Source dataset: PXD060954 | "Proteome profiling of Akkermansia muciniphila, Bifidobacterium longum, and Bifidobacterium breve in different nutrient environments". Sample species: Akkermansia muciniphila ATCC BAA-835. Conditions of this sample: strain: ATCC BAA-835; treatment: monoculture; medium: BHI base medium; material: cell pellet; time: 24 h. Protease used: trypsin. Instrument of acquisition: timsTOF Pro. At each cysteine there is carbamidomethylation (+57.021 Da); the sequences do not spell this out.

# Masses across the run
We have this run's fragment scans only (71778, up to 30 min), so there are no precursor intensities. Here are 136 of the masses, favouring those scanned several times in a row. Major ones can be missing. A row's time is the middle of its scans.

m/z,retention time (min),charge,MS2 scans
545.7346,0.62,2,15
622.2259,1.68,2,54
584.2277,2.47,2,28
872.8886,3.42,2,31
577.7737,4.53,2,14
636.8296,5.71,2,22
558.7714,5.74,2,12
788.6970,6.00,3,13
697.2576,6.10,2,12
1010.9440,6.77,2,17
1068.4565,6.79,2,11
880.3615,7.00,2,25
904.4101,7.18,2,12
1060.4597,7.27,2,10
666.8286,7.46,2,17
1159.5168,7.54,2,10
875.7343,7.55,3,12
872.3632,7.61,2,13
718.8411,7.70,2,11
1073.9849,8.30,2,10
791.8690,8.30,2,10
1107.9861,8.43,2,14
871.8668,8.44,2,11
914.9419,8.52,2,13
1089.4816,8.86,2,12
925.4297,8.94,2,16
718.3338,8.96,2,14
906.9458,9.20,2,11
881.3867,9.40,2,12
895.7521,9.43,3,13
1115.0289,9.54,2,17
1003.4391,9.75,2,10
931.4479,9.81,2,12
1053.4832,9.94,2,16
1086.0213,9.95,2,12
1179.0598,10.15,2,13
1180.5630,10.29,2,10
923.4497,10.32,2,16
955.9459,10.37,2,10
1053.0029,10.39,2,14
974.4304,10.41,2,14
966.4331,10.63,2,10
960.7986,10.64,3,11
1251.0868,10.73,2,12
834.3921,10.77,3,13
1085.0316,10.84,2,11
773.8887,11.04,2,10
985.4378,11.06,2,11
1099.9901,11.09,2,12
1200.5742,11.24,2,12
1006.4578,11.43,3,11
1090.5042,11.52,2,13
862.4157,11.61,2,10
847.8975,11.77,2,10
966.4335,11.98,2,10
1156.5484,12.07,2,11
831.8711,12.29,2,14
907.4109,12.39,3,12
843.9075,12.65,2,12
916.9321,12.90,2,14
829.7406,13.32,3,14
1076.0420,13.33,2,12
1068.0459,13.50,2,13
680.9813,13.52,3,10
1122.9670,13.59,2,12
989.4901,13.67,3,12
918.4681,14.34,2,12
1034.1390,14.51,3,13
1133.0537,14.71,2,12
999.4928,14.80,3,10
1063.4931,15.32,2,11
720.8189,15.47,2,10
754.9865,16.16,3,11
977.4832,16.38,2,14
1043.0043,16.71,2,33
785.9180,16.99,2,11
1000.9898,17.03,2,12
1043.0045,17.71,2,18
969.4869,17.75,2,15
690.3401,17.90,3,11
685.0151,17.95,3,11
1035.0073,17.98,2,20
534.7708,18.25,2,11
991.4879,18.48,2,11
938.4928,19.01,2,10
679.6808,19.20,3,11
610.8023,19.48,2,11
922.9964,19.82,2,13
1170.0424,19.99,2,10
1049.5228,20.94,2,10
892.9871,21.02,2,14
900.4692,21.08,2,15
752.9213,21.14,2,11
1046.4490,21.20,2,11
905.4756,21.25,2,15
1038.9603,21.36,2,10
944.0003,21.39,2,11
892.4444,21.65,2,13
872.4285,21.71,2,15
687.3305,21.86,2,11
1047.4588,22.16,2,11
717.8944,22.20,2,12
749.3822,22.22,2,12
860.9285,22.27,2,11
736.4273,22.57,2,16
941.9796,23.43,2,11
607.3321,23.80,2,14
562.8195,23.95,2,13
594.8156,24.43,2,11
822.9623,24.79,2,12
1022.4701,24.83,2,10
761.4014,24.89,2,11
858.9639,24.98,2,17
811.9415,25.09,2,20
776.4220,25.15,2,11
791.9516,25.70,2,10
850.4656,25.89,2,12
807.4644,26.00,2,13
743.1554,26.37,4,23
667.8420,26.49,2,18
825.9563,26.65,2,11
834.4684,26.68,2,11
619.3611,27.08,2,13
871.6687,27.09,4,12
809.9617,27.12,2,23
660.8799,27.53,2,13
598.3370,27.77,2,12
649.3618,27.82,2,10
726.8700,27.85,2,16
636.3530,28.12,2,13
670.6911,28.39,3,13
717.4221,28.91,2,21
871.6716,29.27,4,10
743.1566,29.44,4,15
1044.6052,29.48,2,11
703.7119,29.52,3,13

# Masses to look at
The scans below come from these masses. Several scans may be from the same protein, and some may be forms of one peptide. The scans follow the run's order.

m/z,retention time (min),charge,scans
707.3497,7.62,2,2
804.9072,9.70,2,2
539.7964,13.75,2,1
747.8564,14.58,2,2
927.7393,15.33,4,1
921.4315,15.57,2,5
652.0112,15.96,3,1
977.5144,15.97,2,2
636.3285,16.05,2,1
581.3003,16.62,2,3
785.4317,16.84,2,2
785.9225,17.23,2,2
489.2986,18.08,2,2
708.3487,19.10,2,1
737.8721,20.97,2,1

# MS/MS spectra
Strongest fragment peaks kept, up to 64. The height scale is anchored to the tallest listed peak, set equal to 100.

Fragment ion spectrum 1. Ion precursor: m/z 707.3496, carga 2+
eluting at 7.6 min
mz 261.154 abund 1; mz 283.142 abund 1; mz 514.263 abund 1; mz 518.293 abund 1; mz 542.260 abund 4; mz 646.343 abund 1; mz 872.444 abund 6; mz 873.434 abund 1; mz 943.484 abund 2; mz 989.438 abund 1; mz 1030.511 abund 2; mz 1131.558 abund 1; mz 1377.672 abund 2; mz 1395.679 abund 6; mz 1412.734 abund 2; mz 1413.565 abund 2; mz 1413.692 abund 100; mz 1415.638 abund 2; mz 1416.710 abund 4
Likeliest peptide: PGAGTSAPEQASVNK, probability 0.90
Assigned peaks: y2 = 261.154 | y5 = 518.293 | y6 = 646.343 | y8 = 872.444 | y9 = 943.484 | y10 = 1030.511 | y11 = 1131.558 | b4 = 283.142 | b7 = 542.260 | a7 = 514.263 | precursor = 1413.692

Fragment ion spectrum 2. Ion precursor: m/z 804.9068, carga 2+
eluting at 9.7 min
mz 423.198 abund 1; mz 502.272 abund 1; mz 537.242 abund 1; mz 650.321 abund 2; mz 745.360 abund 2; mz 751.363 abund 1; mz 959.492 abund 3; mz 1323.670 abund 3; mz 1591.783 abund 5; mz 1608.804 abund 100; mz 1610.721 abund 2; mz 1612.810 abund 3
Likeliest peptide: VADHNITINEAQQR, probability 0.90
Assigned peaks: y4 = 502.272 | y6 = 745.360 | y8 = 959.492 | y11 = 1323.670 | b4 = 423.198 | b5 = 537.242 | b6 = 650.321 | b7 = 751.363 | precursor = 1608.804

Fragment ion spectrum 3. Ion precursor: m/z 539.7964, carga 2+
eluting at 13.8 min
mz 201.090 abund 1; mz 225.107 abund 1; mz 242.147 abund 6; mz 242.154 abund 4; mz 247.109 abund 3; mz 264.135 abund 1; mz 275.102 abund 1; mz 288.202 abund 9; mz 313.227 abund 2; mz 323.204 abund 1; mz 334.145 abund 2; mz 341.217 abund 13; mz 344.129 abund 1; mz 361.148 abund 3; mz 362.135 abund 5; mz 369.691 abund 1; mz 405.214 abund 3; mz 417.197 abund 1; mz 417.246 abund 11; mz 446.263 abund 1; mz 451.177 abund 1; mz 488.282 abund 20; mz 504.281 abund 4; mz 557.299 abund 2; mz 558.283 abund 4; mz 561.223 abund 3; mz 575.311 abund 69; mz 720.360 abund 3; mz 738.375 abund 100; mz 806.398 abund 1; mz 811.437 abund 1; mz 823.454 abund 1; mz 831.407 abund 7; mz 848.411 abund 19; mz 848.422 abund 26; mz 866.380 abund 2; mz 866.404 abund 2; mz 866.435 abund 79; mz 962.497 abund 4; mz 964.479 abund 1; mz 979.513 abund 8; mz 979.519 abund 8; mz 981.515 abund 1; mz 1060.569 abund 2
Likeliest peptide: VLQYSAELR, probability 0.99
Assigned peaks: y2 = 288.202 | y3 = 417.246 | y4 = 488.282 | y5 = 575.311 | y6 = 738.375 | y6++ = 369.691 | y7 = 866.435 | y8 = 979.519 | b3 = 341.217 | b4 = 504.281 | y5-H2O = 557.299 | y5-NH3 = 558.283 | y6-H2O = 720.360 | y7-H2O = 848.422 | y8-NH3 = 962.497 | b3-H2O = 323.204 | int. LQ = 242.147 | int. LQY = 405.214

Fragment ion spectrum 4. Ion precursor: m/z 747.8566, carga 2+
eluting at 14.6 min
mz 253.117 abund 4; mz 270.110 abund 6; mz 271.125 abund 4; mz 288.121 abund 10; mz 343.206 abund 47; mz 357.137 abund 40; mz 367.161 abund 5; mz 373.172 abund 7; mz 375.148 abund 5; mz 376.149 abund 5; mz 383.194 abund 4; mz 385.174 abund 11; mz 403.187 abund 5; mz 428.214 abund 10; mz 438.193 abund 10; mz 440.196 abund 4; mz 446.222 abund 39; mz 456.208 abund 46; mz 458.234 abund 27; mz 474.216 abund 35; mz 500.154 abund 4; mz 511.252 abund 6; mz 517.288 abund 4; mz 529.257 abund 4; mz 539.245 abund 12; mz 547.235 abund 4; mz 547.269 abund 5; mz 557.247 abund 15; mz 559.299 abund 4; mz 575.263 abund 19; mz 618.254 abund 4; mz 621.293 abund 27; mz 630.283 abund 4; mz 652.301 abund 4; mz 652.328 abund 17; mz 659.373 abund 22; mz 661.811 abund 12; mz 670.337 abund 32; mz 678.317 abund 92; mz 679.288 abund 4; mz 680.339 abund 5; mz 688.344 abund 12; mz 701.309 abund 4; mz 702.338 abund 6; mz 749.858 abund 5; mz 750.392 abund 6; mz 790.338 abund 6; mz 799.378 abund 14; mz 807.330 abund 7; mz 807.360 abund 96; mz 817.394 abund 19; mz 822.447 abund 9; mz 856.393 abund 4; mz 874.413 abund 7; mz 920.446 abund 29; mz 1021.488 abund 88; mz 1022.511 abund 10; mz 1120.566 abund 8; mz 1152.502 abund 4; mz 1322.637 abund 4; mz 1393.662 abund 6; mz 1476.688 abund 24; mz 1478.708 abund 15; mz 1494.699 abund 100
Likeliest peptide: TADSVTLEGYDPAR, probability 0.99
Assigned peaks: y3 = 343.206 | y4 = 458.234 | y5 = 621.293 | y6 = 678.317 | y7 = 807.360 | y8 = 920.446 | y9 = 1021.488 | y9++ = 511.252 | y10 = 1120.566 | y12 = 1322.637 | y12++ = 661.811 | y13 = 1393.662 | b3 = 288.121 | b4 = 375.148 | b5 = 474.216 | b6 = 575.263 | b7 = 688.344 | b8 = 817.394 | b9 = 874.413 | b11 = 1152.502 | y7-NH3 = 790.338 | b3-H2O = 270.110 | b4-H2O = 357.137 | b5-H2O = 456.208 | b6-H2O = 557.247 | b7-H2O = 670.337 | b8-H2O = 799.378 | b9-H2O = 856.393 | a5 = 446.222 | a6 = 547.269 | precursor = 1494.699 | int. ADSV = 373.172 | int. YDP = 376.149

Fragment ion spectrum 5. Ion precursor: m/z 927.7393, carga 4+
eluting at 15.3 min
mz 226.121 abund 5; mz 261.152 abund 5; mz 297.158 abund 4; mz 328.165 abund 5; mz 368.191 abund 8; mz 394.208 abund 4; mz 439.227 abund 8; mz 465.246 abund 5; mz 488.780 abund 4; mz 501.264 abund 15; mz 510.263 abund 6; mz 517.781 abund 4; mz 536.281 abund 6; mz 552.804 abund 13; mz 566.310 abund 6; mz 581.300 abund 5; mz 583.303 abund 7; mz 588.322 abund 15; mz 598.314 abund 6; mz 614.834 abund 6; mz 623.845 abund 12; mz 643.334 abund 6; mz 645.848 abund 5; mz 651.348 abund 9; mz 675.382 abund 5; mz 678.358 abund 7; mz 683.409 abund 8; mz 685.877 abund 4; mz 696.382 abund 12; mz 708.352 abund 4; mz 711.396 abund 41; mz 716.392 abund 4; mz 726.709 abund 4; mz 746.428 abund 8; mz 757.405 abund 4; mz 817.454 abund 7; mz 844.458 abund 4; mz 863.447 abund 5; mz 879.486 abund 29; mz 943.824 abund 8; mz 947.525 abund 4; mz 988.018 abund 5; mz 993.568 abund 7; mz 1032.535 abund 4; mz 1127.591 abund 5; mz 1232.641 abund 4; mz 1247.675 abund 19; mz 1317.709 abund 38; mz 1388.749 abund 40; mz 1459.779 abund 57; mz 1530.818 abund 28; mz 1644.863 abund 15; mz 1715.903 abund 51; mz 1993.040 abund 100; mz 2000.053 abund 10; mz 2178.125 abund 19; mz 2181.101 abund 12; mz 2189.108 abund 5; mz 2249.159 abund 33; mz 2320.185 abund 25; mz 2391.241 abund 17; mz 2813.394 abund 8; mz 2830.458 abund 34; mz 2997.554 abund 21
Likeliest peptide: KAETAPIPAPQAAAAAANAPVAGVRPGAGTSAPEQASVNK, probability 0.90
Assigned peaks: y2 = 261.152 | y18++ = 863.447 | y21 = 1993.040 | y22++ = 1032.535 | y23 = 2178.125 | y23+++ = 726.709 | y24 = 2249.159 | y25 = 2320.185 | y26 = 2391.241 | y31+++ = 943.824 | y33 = 2997.554 | b5 = 501.264 | b6 = 598.314 | b7 = 711.396 | b9 = 879.486 | b10++ = 488.780 | b11++ = 552.804 | b12++ = 588.322 | b13++ = 623.845 | b14 = 1317.709 | b15 = 1388.749 | b16 = 1459.779 | b17 = 1530.818 | b18 = 1644.863 | b19 = 1715.903 | y21-H2O++ = 988.018 | b6-NH3 = 581.300 | b13-H2O++ = 614.834 | b15-H2O++ = 685.877 | b17-NH3++ = 757.405 | b21-H2O++ = 947.525 | a7 = 683.409 | int. APQA = 368.191 | int. PAPQ = 394.208 | int. PQAAA = 439.227 | int. PAPQA = 465.246 | int. PQAAAA = 510.263 | int. PAPQAA = 536.281

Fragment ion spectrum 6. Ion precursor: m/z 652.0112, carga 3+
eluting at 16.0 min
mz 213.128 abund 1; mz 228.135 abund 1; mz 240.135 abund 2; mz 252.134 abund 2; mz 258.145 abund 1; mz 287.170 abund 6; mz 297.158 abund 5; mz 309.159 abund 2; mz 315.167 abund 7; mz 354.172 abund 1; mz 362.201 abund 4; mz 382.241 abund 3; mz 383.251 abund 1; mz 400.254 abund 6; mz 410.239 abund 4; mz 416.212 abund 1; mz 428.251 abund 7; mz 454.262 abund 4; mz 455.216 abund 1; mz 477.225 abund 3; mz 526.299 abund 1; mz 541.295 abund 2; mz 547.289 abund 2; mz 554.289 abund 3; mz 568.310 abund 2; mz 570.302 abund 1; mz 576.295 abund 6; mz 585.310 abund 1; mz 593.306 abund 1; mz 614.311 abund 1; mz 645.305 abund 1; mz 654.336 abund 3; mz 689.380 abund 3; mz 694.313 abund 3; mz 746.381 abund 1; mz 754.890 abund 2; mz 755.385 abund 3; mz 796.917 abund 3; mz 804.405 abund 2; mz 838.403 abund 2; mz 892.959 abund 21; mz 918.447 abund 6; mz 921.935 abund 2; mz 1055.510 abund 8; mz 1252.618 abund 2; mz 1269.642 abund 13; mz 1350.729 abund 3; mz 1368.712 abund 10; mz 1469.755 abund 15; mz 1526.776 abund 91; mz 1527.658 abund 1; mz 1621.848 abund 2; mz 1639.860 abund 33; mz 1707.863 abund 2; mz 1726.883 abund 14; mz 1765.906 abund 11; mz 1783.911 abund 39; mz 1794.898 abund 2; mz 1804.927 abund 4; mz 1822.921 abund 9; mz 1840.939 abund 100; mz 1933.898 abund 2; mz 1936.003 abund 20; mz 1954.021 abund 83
Likeliest peptide: IGGSIGTVTLHNDIVDSQK, probability 0.99
Assigned peaks: y3 = 362.201 | y4 = 477.225 | y5 = 576.295 | y6 = 689.380 | y7 = 804.405 | y8 = 918.447 | y9 = 1055.510 | y11 = 1269.642 | y12 = 1368.712 | y13 = 1469.755 | y14 = 1526.776 | y15 = 1639.860 | y16 = 1726.883 | y17 = 1783.911 | y18 = 1840.939 | b3 = 228.135 | b4 = 315.167 | b5 = 428.251 | b16++ = 796.917 | y2-NH3 = 258.145 | y11-NH3 = 1252.618 | y14-H2O++ = 754.890 | y14-NH3++ = 755.385 | y15-H2O = 1621.848 | y17-H2O = 1765.906 | y18-H2O = 1822.921 | b4-H2O = 297.158 | b5-H2O = 410.239 | b7-H2O = 568.310 | a4 = 287.170 | a5 = 400.254 | precursor = 1954.021

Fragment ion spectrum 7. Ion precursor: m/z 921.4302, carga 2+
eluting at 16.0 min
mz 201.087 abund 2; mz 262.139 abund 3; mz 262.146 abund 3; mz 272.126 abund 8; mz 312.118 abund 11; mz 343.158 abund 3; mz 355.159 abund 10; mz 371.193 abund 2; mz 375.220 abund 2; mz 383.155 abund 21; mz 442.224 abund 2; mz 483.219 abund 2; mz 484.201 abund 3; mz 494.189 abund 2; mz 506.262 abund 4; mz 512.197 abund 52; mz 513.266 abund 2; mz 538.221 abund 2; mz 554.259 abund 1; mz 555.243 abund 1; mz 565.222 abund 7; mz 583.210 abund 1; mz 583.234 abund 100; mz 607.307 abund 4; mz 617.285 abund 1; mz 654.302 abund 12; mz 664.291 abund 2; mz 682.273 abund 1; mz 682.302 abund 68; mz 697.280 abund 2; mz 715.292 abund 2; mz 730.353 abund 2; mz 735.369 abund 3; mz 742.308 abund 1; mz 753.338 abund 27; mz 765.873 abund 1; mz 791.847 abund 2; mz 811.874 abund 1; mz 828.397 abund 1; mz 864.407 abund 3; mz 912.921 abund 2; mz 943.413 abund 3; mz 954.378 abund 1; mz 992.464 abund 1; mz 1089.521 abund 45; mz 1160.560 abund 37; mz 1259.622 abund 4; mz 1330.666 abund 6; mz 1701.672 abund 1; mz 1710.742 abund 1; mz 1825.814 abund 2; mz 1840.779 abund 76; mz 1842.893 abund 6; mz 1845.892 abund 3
Likeliest peptide: unidentified

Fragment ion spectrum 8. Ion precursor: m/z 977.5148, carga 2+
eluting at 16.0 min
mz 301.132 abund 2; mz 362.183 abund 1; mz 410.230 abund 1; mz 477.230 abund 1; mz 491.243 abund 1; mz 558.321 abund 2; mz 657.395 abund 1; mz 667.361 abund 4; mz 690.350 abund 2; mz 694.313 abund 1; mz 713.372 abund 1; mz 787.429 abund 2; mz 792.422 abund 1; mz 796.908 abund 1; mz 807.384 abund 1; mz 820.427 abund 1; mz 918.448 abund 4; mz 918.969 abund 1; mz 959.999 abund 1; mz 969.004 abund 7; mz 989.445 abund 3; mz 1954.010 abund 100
Same neutral mass as scan 6, at another charge and at about the same time. The peaks in common include that scan's b16++, y4 and y8.
Likeliest peptide: IGGSIGTVTLHNDIVDSQK, probability 0.60
Assigned peaks: y4 = 477.230 | y8 = 918.448 | y15++ = 820.427 | b16++ = 796.908 | precursor-NH3++ = 969.004

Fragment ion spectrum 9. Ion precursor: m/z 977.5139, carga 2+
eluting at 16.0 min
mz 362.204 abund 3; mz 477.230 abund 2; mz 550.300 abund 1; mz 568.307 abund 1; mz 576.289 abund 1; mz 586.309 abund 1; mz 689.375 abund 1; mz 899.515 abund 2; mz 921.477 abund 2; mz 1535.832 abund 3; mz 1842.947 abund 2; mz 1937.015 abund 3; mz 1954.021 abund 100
The same neutral mass as scan 6, in a different charge state and at about the same time. Recurring here: scan 6's y3, y4, y5 and y6.
Likeliest peptide: IGGSIGTVTLHNDIVDSQK, probability 0.90
Assigned peaks: y3 = 362.204 | y4 = 477.230 | y5 = 576.289 | y6 = 689.375 | b7 = 586.309 | b10 = 899.515 | b7-H2O = 568.307

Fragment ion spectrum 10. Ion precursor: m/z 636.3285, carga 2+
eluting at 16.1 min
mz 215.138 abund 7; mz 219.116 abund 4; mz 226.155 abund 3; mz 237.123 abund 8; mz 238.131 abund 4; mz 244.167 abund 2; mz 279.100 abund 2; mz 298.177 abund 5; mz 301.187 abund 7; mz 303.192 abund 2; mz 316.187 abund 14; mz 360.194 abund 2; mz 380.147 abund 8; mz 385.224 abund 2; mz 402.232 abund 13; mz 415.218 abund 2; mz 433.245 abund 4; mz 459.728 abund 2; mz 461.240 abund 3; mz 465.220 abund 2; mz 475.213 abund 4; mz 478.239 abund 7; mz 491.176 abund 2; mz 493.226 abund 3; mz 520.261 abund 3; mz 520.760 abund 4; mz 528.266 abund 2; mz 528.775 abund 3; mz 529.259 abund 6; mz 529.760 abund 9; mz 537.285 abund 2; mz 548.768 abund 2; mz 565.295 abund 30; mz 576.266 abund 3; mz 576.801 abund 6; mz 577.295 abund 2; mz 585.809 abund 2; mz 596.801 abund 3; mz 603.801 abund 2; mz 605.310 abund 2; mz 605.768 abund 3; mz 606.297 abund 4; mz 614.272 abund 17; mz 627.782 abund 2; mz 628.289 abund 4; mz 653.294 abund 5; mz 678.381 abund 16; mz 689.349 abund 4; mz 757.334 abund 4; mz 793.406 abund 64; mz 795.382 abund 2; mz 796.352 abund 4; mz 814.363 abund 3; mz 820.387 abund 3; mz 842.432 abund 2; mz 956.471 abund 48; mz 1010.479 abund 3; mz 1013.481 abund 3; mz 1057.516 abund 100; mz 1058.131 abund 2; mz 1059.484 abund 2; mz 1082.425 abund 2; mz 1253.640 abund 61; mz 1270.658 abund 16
Likeliest peptide: TLTYDIYTGPK, probability 0.99
Assigned peaks: y2 = 244.167 | y3 = 301.187 | y4 = 402.232 | y5 = 565.295 | y6 = 678.381 | y7 = 793.406 | y8 = 956.471 | y9 = 1057.516 | y9++ = 529.259 | y10++ = 585.809 | b2 = 215.138 | b3 = 316.187 | y2-H2O = 226.155 | y9-H2O++ = 520.261 | y10-H2O++ = 576.801 | y10-NH3++ = 577.295 | b3-H2O = 298.177 | b4-H2O = 461.240 | b5-H2O = 576.266 | b6-H2O = 689.349 | b9-H2O = 1010.479 | int. TYD = 380.147 | int. LTYD = 493.226 | y9-H2O++ isotope = 520.760

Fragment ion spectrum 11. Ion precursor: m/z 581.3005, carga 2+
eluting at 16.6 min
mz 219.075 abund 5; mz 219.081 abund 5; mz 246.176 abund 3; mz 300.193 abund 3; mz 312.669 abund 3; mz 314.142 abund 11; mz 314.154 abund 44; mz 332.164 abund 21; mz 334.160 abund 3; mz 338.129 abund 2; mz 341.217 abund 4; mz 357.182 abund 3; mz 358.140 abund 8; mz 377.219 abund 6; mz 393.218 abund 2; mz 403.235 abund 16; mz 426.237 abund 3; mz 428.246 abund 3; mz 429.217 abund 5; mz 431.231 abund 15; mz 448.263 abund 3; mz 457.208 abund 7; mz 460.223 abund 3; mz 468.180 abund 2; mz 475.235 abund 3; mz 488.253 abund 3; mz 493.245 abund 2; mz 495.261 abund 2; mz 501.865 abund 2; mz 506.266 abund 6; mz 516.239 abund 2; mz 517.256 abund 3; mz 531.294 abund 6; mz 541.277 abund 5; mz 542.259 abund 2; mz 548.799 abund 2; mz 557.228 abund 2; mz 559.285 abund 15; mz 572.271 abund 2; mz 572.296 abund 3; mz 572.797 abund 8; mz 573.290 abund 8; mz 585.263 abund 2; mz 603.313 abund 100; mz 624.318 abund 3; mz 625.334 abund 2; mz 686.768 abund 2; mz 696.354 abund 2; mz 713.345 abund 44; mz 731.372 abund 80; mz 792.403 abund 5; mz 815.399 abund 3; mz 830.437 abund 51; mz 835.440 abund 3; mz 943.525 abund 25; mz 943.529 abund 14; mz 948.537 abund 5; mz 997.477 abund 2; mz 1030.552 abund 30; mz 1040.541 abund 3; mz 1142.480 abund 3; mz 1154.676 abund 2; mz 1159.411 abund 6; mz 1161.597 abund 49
Likeliest peptide: MSLVQPEMVK, probability 0.99
Assigned peaks: y3 = 377.219 | y4 = 506.266 | y5 = 603.313 | y6 = 731.372 | y7 = 830.437 | y8 = 943.529 | y9 = 1030.552 | b2 = 219.081 | b3 = 332.164 | b4 = 431.231 | b5 = 559.285 | y4-H2O = 488.253 | y6-H2O++ = 357.182 | b3-H2O = 314.154 | b5-H2O = 541.277 | b5-NH3 = 542.259 | b9-H2O = 997.477 | a4 = 403.235 | a5 = 531.294 | precursor-H2O++ = 572.296 | precursor-NH3++ = 572.797 | precursor = 1161.597 | int. LVQ = 341.217 | int. PEM = 358.140 | int. SLVQ = 428.246 | int. PEMV = 457.208

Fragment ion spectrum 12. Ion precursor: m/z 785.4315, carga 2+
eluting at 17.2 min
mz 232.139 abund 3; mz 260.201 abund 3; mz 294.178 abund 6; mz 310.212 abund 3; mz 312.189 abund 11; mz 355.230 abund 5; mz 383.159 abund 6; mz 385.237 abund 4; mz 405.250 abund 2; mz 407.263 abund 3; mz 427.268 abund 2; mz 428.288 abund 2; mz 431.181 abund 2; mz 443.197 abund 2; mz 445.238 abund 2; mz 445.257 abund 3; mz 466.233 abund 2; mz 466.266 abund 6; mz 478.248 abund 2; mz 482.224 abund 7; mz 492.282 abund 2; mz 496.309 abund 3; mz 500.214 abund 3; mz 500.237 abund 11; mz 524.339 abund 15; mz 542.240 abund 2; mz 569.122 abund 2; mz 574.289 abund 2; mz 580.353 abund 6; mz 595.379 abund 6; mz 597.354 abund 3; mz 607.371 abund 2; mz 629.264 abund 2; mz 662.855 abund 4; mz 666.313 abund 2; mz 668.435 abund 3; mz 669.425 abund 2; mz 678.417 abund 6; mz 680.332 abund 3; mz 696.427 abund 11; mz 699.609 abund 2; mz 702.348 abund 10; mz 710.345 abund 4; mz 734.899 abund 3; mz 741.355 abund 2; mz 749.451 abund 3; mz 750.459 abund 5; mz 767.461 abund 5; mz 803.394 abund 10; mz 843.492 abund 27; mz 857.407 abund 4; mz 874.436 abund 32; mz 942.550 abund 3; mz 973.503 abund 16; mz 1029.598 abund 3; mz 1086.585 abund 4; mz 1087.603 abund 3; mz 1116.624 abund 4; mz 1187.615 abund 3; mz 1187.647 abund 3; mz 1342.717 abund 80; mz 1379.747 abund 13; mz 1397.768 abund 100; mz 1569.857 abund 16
Likeliest peptide: TAPITLVATQEVNGR, probability 0.99
Assigned peaks: y2 = 232.139 | y5 = 574.289 | y6 = 702.348 | y7 = 803.394 | y8 = 874.436 | y9 = 973.503 | y10 = 1086.585 | y11 = 1187.647 | y13 = 1397.768 | y14++ = 734.899 | b6 = 597.354 | b7 = 696.427 | b8 = 767.461 | y8-NH3 = 857.407 | y9-H2O++ = 478.248 | y13-H2O = 1379.747 | b5-H2O = 466.266 | b7-H2O = 678.417 | b8-H2O = 749.451 | a7 = 668.435 | precursor = 1569.857 | int. PIT-H2O = 294.178 | int. PIT = 312.189 | int. PITLV = 524.339 | int. PITLVA = 595.379

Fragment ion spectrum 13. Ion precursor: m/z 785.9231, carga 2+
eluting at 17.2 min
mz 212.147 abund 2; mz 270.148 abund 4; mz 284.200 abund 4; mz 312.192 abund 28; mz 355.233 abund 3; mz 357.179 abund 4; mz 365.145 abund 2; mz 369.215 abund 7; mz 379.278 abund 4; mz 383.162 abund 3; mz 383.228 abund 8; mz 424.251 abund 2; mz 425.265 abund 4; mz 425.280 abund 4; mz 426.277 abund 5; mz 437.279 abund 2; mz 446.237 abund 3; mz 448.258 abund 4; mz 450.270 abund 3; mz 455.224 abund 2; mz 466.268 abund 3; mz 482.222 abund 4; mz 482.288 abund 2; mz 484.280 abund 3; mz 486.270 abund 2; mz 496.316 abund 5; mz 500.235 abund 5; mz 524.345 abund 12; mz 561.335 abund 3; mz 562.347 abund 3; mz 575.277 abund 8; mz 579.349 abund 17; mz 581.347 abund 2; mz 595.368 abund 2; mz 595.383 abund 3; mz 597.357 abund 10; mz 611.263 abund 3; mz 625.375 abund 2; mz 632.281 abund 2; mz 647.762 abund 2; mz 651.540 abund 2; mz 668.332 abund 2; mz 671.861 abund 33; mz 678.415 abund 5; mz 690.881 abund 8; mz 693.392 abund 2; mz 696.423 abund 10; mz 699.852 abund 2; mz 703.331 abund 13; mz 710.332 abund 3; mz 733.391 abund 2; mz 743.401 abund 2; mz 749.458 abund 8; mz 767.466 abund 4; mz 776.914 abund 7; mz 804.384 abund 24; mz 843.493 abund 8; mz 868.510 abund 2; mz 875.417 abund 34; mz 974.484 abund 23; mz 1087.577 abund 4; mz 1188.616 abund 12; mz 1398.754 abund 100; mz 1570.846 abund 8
Relative to scan 12, the neutral mass is about 0.98 Da heavier. The peaks in common include that scan's b6, b7 and b8. Moved by the same mass: that scan's y5 to 575.277, y6 to 703.331, y7 to 804.384, y8 to 875.417, y9 to 974.484.
Likeliest peptide: TAPITLVATQEVN[+0.9840]GR, probability 0.90
Assigned peaks: y4 = 446.237 | y5 = 575.277 | y6 = 703.331 | y7 = 804.384 | y8 = 875.417 | y9 = 974.484 | y10 = 1087.577 | y11 = 1188.616 | y13 = 1398.754 | b3 = 270.148 | b4 = 383.228 | b5 = 484.280 | b6 = 597.357 | b7 = 696.423 | b8 = 767.466 | b9 = 868.510 | y13-H2O++ = 690.881 | b5-H2O = 466.268 | b6-H2O = 579.349 | b7-H2O = 678.415 | b8-H2O = 749.458 | a4 = 355.233 | precursor-H2O++ = 776.914 | precursor = 1570.846 | int. PIT = 312.192 | int. PITLV = 524.345 | int. PITLVA = 595.383

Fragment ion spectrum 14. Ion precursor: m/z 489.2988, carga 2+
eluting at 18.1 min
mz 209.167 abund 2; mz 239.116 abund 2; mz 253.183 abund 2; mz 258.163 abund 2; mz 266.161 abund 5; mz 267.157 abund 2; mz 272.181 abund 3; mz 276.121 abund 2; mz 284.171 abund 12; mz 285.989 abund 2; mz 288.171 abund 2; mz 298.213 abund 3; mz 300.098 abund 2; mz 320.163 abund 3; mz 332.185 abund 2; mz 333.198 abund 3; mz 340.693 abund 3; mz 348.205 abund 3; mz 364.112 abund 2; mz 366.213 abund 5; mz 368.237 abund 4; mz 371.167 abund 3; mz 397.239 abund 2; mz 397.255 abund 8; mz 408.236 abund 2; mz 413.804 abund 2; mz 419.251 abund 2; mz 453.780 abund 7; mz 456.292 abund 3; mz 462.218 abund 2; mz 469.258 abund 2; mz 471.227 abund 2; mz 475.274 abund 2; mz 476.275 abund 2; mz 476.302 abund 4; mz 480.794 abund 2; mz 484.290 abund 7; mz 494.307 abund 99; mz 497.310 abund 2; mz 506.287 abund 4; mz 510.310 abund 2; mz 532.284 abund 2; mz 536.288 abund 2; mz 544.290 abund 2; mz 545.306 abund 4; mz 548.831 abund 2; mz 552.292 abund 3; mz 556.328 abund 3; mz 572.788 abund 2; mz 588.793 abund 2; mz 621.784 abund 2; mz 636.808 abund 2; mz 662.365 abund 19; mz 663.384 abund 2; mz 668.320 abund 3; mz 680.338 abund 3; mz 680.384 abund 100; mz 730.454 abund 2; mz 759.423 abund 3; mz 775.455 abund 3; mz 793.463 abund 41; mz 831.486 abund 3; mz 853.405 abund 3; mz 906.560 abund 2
Likeliest peptide: ALIWPLHK, probability 0.99
Assigned peaks: y2 = 284.171 | y3 = 397.255 | y4 = 494.307 | y5 = 680.384 | y5++ = 340.693 | y6 = 793.463 | y6++ = 397.239 | y7 = 906.560 | y7++ = 453.780 | b3 = 298.213 | b4 = 484.290 | b7 = 831.486 | y2-H2O = 266.161 | y5-NH3++ = 332.185 | int. LIWP = 510.310

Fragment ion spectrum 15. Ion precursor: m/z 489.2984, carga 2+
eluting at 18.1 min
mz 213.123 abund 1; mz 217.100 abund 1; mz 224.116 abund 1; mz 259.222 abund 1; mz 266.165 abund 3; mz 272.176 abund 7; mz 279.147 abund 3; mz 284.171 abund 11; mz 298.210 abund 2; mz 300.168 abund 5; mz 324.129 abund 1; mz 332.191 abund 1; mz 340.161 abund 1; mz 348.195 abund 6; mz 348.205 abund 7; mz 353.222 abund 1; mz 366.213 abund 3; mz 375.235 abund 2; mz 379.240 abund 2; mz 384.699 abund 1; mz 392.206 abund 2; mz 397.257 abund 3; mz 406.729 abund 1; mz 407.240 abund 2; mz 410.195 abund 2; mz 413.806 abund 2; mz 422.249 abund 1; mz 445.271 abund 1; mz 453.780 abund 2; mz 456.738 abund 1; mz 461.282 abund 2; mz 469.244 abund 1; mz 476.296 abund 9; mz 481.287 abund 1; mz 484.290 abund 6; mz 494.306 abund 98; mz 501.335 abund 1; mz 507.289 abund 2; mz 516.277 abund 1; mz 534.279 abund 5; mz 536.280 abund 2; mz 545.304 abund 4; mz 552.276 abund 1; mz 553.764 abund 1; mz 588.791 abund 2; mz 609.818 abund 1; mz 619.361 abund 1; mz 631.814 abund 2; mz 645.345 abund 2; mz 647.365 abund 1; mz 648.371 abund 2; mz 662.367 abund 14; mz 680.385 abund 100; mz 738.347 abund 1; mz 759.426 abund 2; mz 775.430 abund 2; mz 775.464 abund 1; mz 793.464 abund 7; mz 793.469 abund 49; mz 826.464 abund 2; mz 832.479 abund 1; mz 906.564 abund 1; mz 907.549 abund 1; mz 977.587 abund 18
The same precursor as scan 14 and at about the same time. Recurring here: scan 14's b3, b4, y2, y3, y4, y5, y6 and y7++.
Likeliest peptide: ALIWPLHK, probability 0.99
Assigned peaks: y2 = 284.171 | y3 = 397.257 | y4 = 494.306 | y5 = 680.385 | y6 = 793.469 | y7++ = 453.780 | b3 = 298.210 | b4 = 484.290 | y4-H2O = 476.296 | y7-NH3++ = 445.271 | b7-H2O++ = 407.240 | precursor = 977.587 | int. IW-CO = 272.176 | int. IW = 300.168 | int. WPLH = 534.279

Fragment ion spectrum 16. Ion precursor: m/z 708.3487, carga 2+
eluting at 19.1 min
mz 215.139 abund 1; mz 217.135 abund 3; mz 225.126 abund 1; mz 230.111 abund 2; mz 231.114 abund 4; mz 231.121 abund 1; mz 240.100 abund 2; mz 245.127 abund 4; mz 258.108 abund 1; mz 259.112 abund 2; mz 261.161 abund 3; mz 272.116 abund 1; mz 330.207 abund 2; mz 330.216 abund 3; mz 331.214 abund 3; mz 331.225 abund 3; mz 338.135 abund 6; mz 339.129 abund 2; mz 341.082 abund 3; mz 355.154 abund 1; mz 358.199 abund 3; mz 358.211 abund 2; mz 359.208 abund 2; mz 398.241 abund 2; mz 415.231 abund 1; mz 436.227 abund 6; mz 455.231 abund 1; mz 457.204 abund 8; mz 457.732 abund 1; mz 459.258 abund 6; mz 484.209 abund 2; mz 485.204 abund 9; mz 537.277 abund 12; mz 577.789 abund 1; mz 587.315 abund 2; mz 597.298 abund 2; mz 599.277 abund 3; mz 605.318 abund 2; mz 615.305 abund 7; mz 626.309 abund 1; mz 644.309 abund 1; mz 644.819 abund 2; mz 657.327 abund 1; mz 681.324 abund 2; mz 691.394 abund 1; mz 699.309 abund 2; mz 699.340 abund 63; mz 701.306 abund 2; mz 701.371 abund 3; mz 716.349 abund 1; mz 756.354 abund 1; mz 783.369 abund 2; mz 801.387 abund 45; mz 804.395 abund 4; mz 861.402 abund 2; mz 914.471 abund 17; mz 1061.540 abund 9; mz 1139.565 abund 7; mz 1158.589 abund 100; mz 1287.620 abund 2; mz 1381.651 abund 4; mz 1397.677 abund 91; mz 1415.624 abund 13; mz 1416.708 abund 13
Likeliest peptide: QEPFITYTFNR, probability 0.99
Assigned peaks: y3 = 436.227 | y4 = 537.277 | y6 = 801.387 | y7 = 914.471 | y7++ = 457.732 | y8 = 1061.540 | y9 = 1158.589 | y10 = 1287.620 | y10++ = 644.309 | b2 = 258.108 | b3 = 355.154 | b5 = 615.305 | b6 = 716.349 | y6-H2O = 783.369 | b2-H2O = 240.100 | b3-NH3 = 338.135 | b4-H2O = 484.209 | b4-NH3 = 485.204 | b5-H2O = 597.298 | b7-H2O = 861.402 | a2 = 230.111 | a5 = 587.315 | precursor-H2O++ = 699.340 | int. IT = 215.139 | int. PF = 245.127 | int. PFI = 358.211 | int. PFIT = 459.258

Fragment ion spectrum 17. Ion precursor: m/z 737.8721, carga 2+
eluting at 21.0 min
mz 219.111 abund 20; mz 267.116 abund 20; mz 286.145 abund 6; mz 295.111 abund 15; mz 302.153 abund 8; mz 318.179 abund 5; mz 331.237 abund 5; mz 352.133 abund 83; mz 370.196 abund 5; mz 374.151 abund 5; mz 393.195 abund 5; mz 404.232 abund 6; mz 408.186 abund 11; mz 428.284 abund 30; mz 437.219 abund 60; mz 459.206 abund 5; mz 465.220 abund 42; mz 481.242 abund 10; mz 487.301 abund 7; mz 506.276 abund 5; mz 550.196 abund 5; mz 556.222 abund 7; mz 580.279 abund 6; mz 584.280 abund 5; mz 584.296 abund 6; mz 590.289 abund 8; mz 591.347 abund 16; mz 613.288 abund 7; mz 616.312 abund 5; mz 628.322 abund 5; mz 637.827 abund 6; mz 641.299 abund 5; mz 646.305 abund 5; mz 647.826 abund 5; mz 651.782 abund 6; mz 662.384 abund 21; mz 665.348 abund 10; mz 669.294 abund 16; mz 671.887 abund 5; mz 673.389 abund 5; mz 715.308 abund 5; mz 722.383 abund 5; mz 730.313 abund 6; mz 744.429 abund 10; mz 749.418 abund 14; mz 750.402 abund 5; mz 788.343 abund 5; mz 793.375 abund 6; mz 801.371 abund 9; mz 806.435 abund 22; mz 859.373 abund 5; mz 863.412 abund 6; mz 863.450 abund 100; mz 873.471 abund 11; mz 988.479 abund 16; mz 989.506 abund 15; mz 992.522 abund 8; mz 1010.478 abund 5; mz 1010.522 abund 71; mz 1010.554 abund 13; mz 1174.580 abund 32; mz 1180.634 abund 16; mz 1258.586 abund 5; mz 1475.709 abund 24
Likeliest peptide: YMGIFGGSAYPIAK, probability 0.99
Assigned peaks: y3 = 331.237 | y4 = 428.284 | y5 = 591.347 | y6 = 662.384 | y7 = 749.418 | y8 = 806.435 | y9 = 863.450 | y10 = 1010.522 | y12 = 1180.634 | b2 = 295.111 | b3 = 352.133 | b4 = 465.220 | b6 = 669.294 | y10-H2O = 992.522 | y13-NH3++ = 647.826 | a2 = 267.116 | a4 = 437.219 | int. MGI = 302.153 | int. GIF = 318.179
Further peaks fit a co-eluting peptide: SLVWDEAQVLTGR, charge 2, m/z 737.39; its peaks: y7 = 744.429 | b7 = 801.371 | y8 = 873.471 | y10 = 1174.580

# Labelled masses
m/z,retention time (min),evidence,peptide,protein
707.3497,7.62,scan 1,PGAGTSAPEQASVNK,yidC
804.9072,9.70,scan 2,VADHNITINEAQQR,yidC
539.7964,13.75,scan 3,VLQYSAELR,yidC
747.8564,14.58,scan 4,TADSVTLEGYDPAR,yidC
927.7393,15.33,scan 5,KAETAPIPAPQAAAAAANAPVAGVRPGAGTSAPEQASVNK,yidC
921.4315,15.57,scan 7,no label,-
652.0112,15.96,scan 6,IGGSIGTVTLHNDIVDSQK,yidC
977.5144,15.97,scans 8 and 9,IGGSIGTVTLHNDIVDSQK,yidC
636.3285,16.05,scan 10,TLTYDIYTGPK,yidC
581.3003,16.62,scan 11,MSLVQPEMVK,yidC
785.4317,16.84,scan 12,TAPITLVATQEVNGR,yidC
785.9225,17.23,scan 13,TAPITLVATQEVN[+0.9840]GR,yidC
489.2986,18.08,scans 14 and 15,ALIWPLHK,yidC
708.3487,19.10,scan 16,QEPFITYTFNR,yidC
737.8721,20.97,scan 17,YMGIFGGSAYPIAK,yidC

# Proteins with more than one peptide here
- Scans 1, 2, 3, 4, 5, 6, 9, 10, 11, 12, 13, 14, 15, 16 and 17: 12 peptides of Membrane protein insertase YidC (yidC, B2URJ4). These scans cover residues 27-66, 73-131, 159-172, 218-231, 340-350, 408-415, 424-433 and 480-488 of its 628 residues. Scan 8 may belong here too.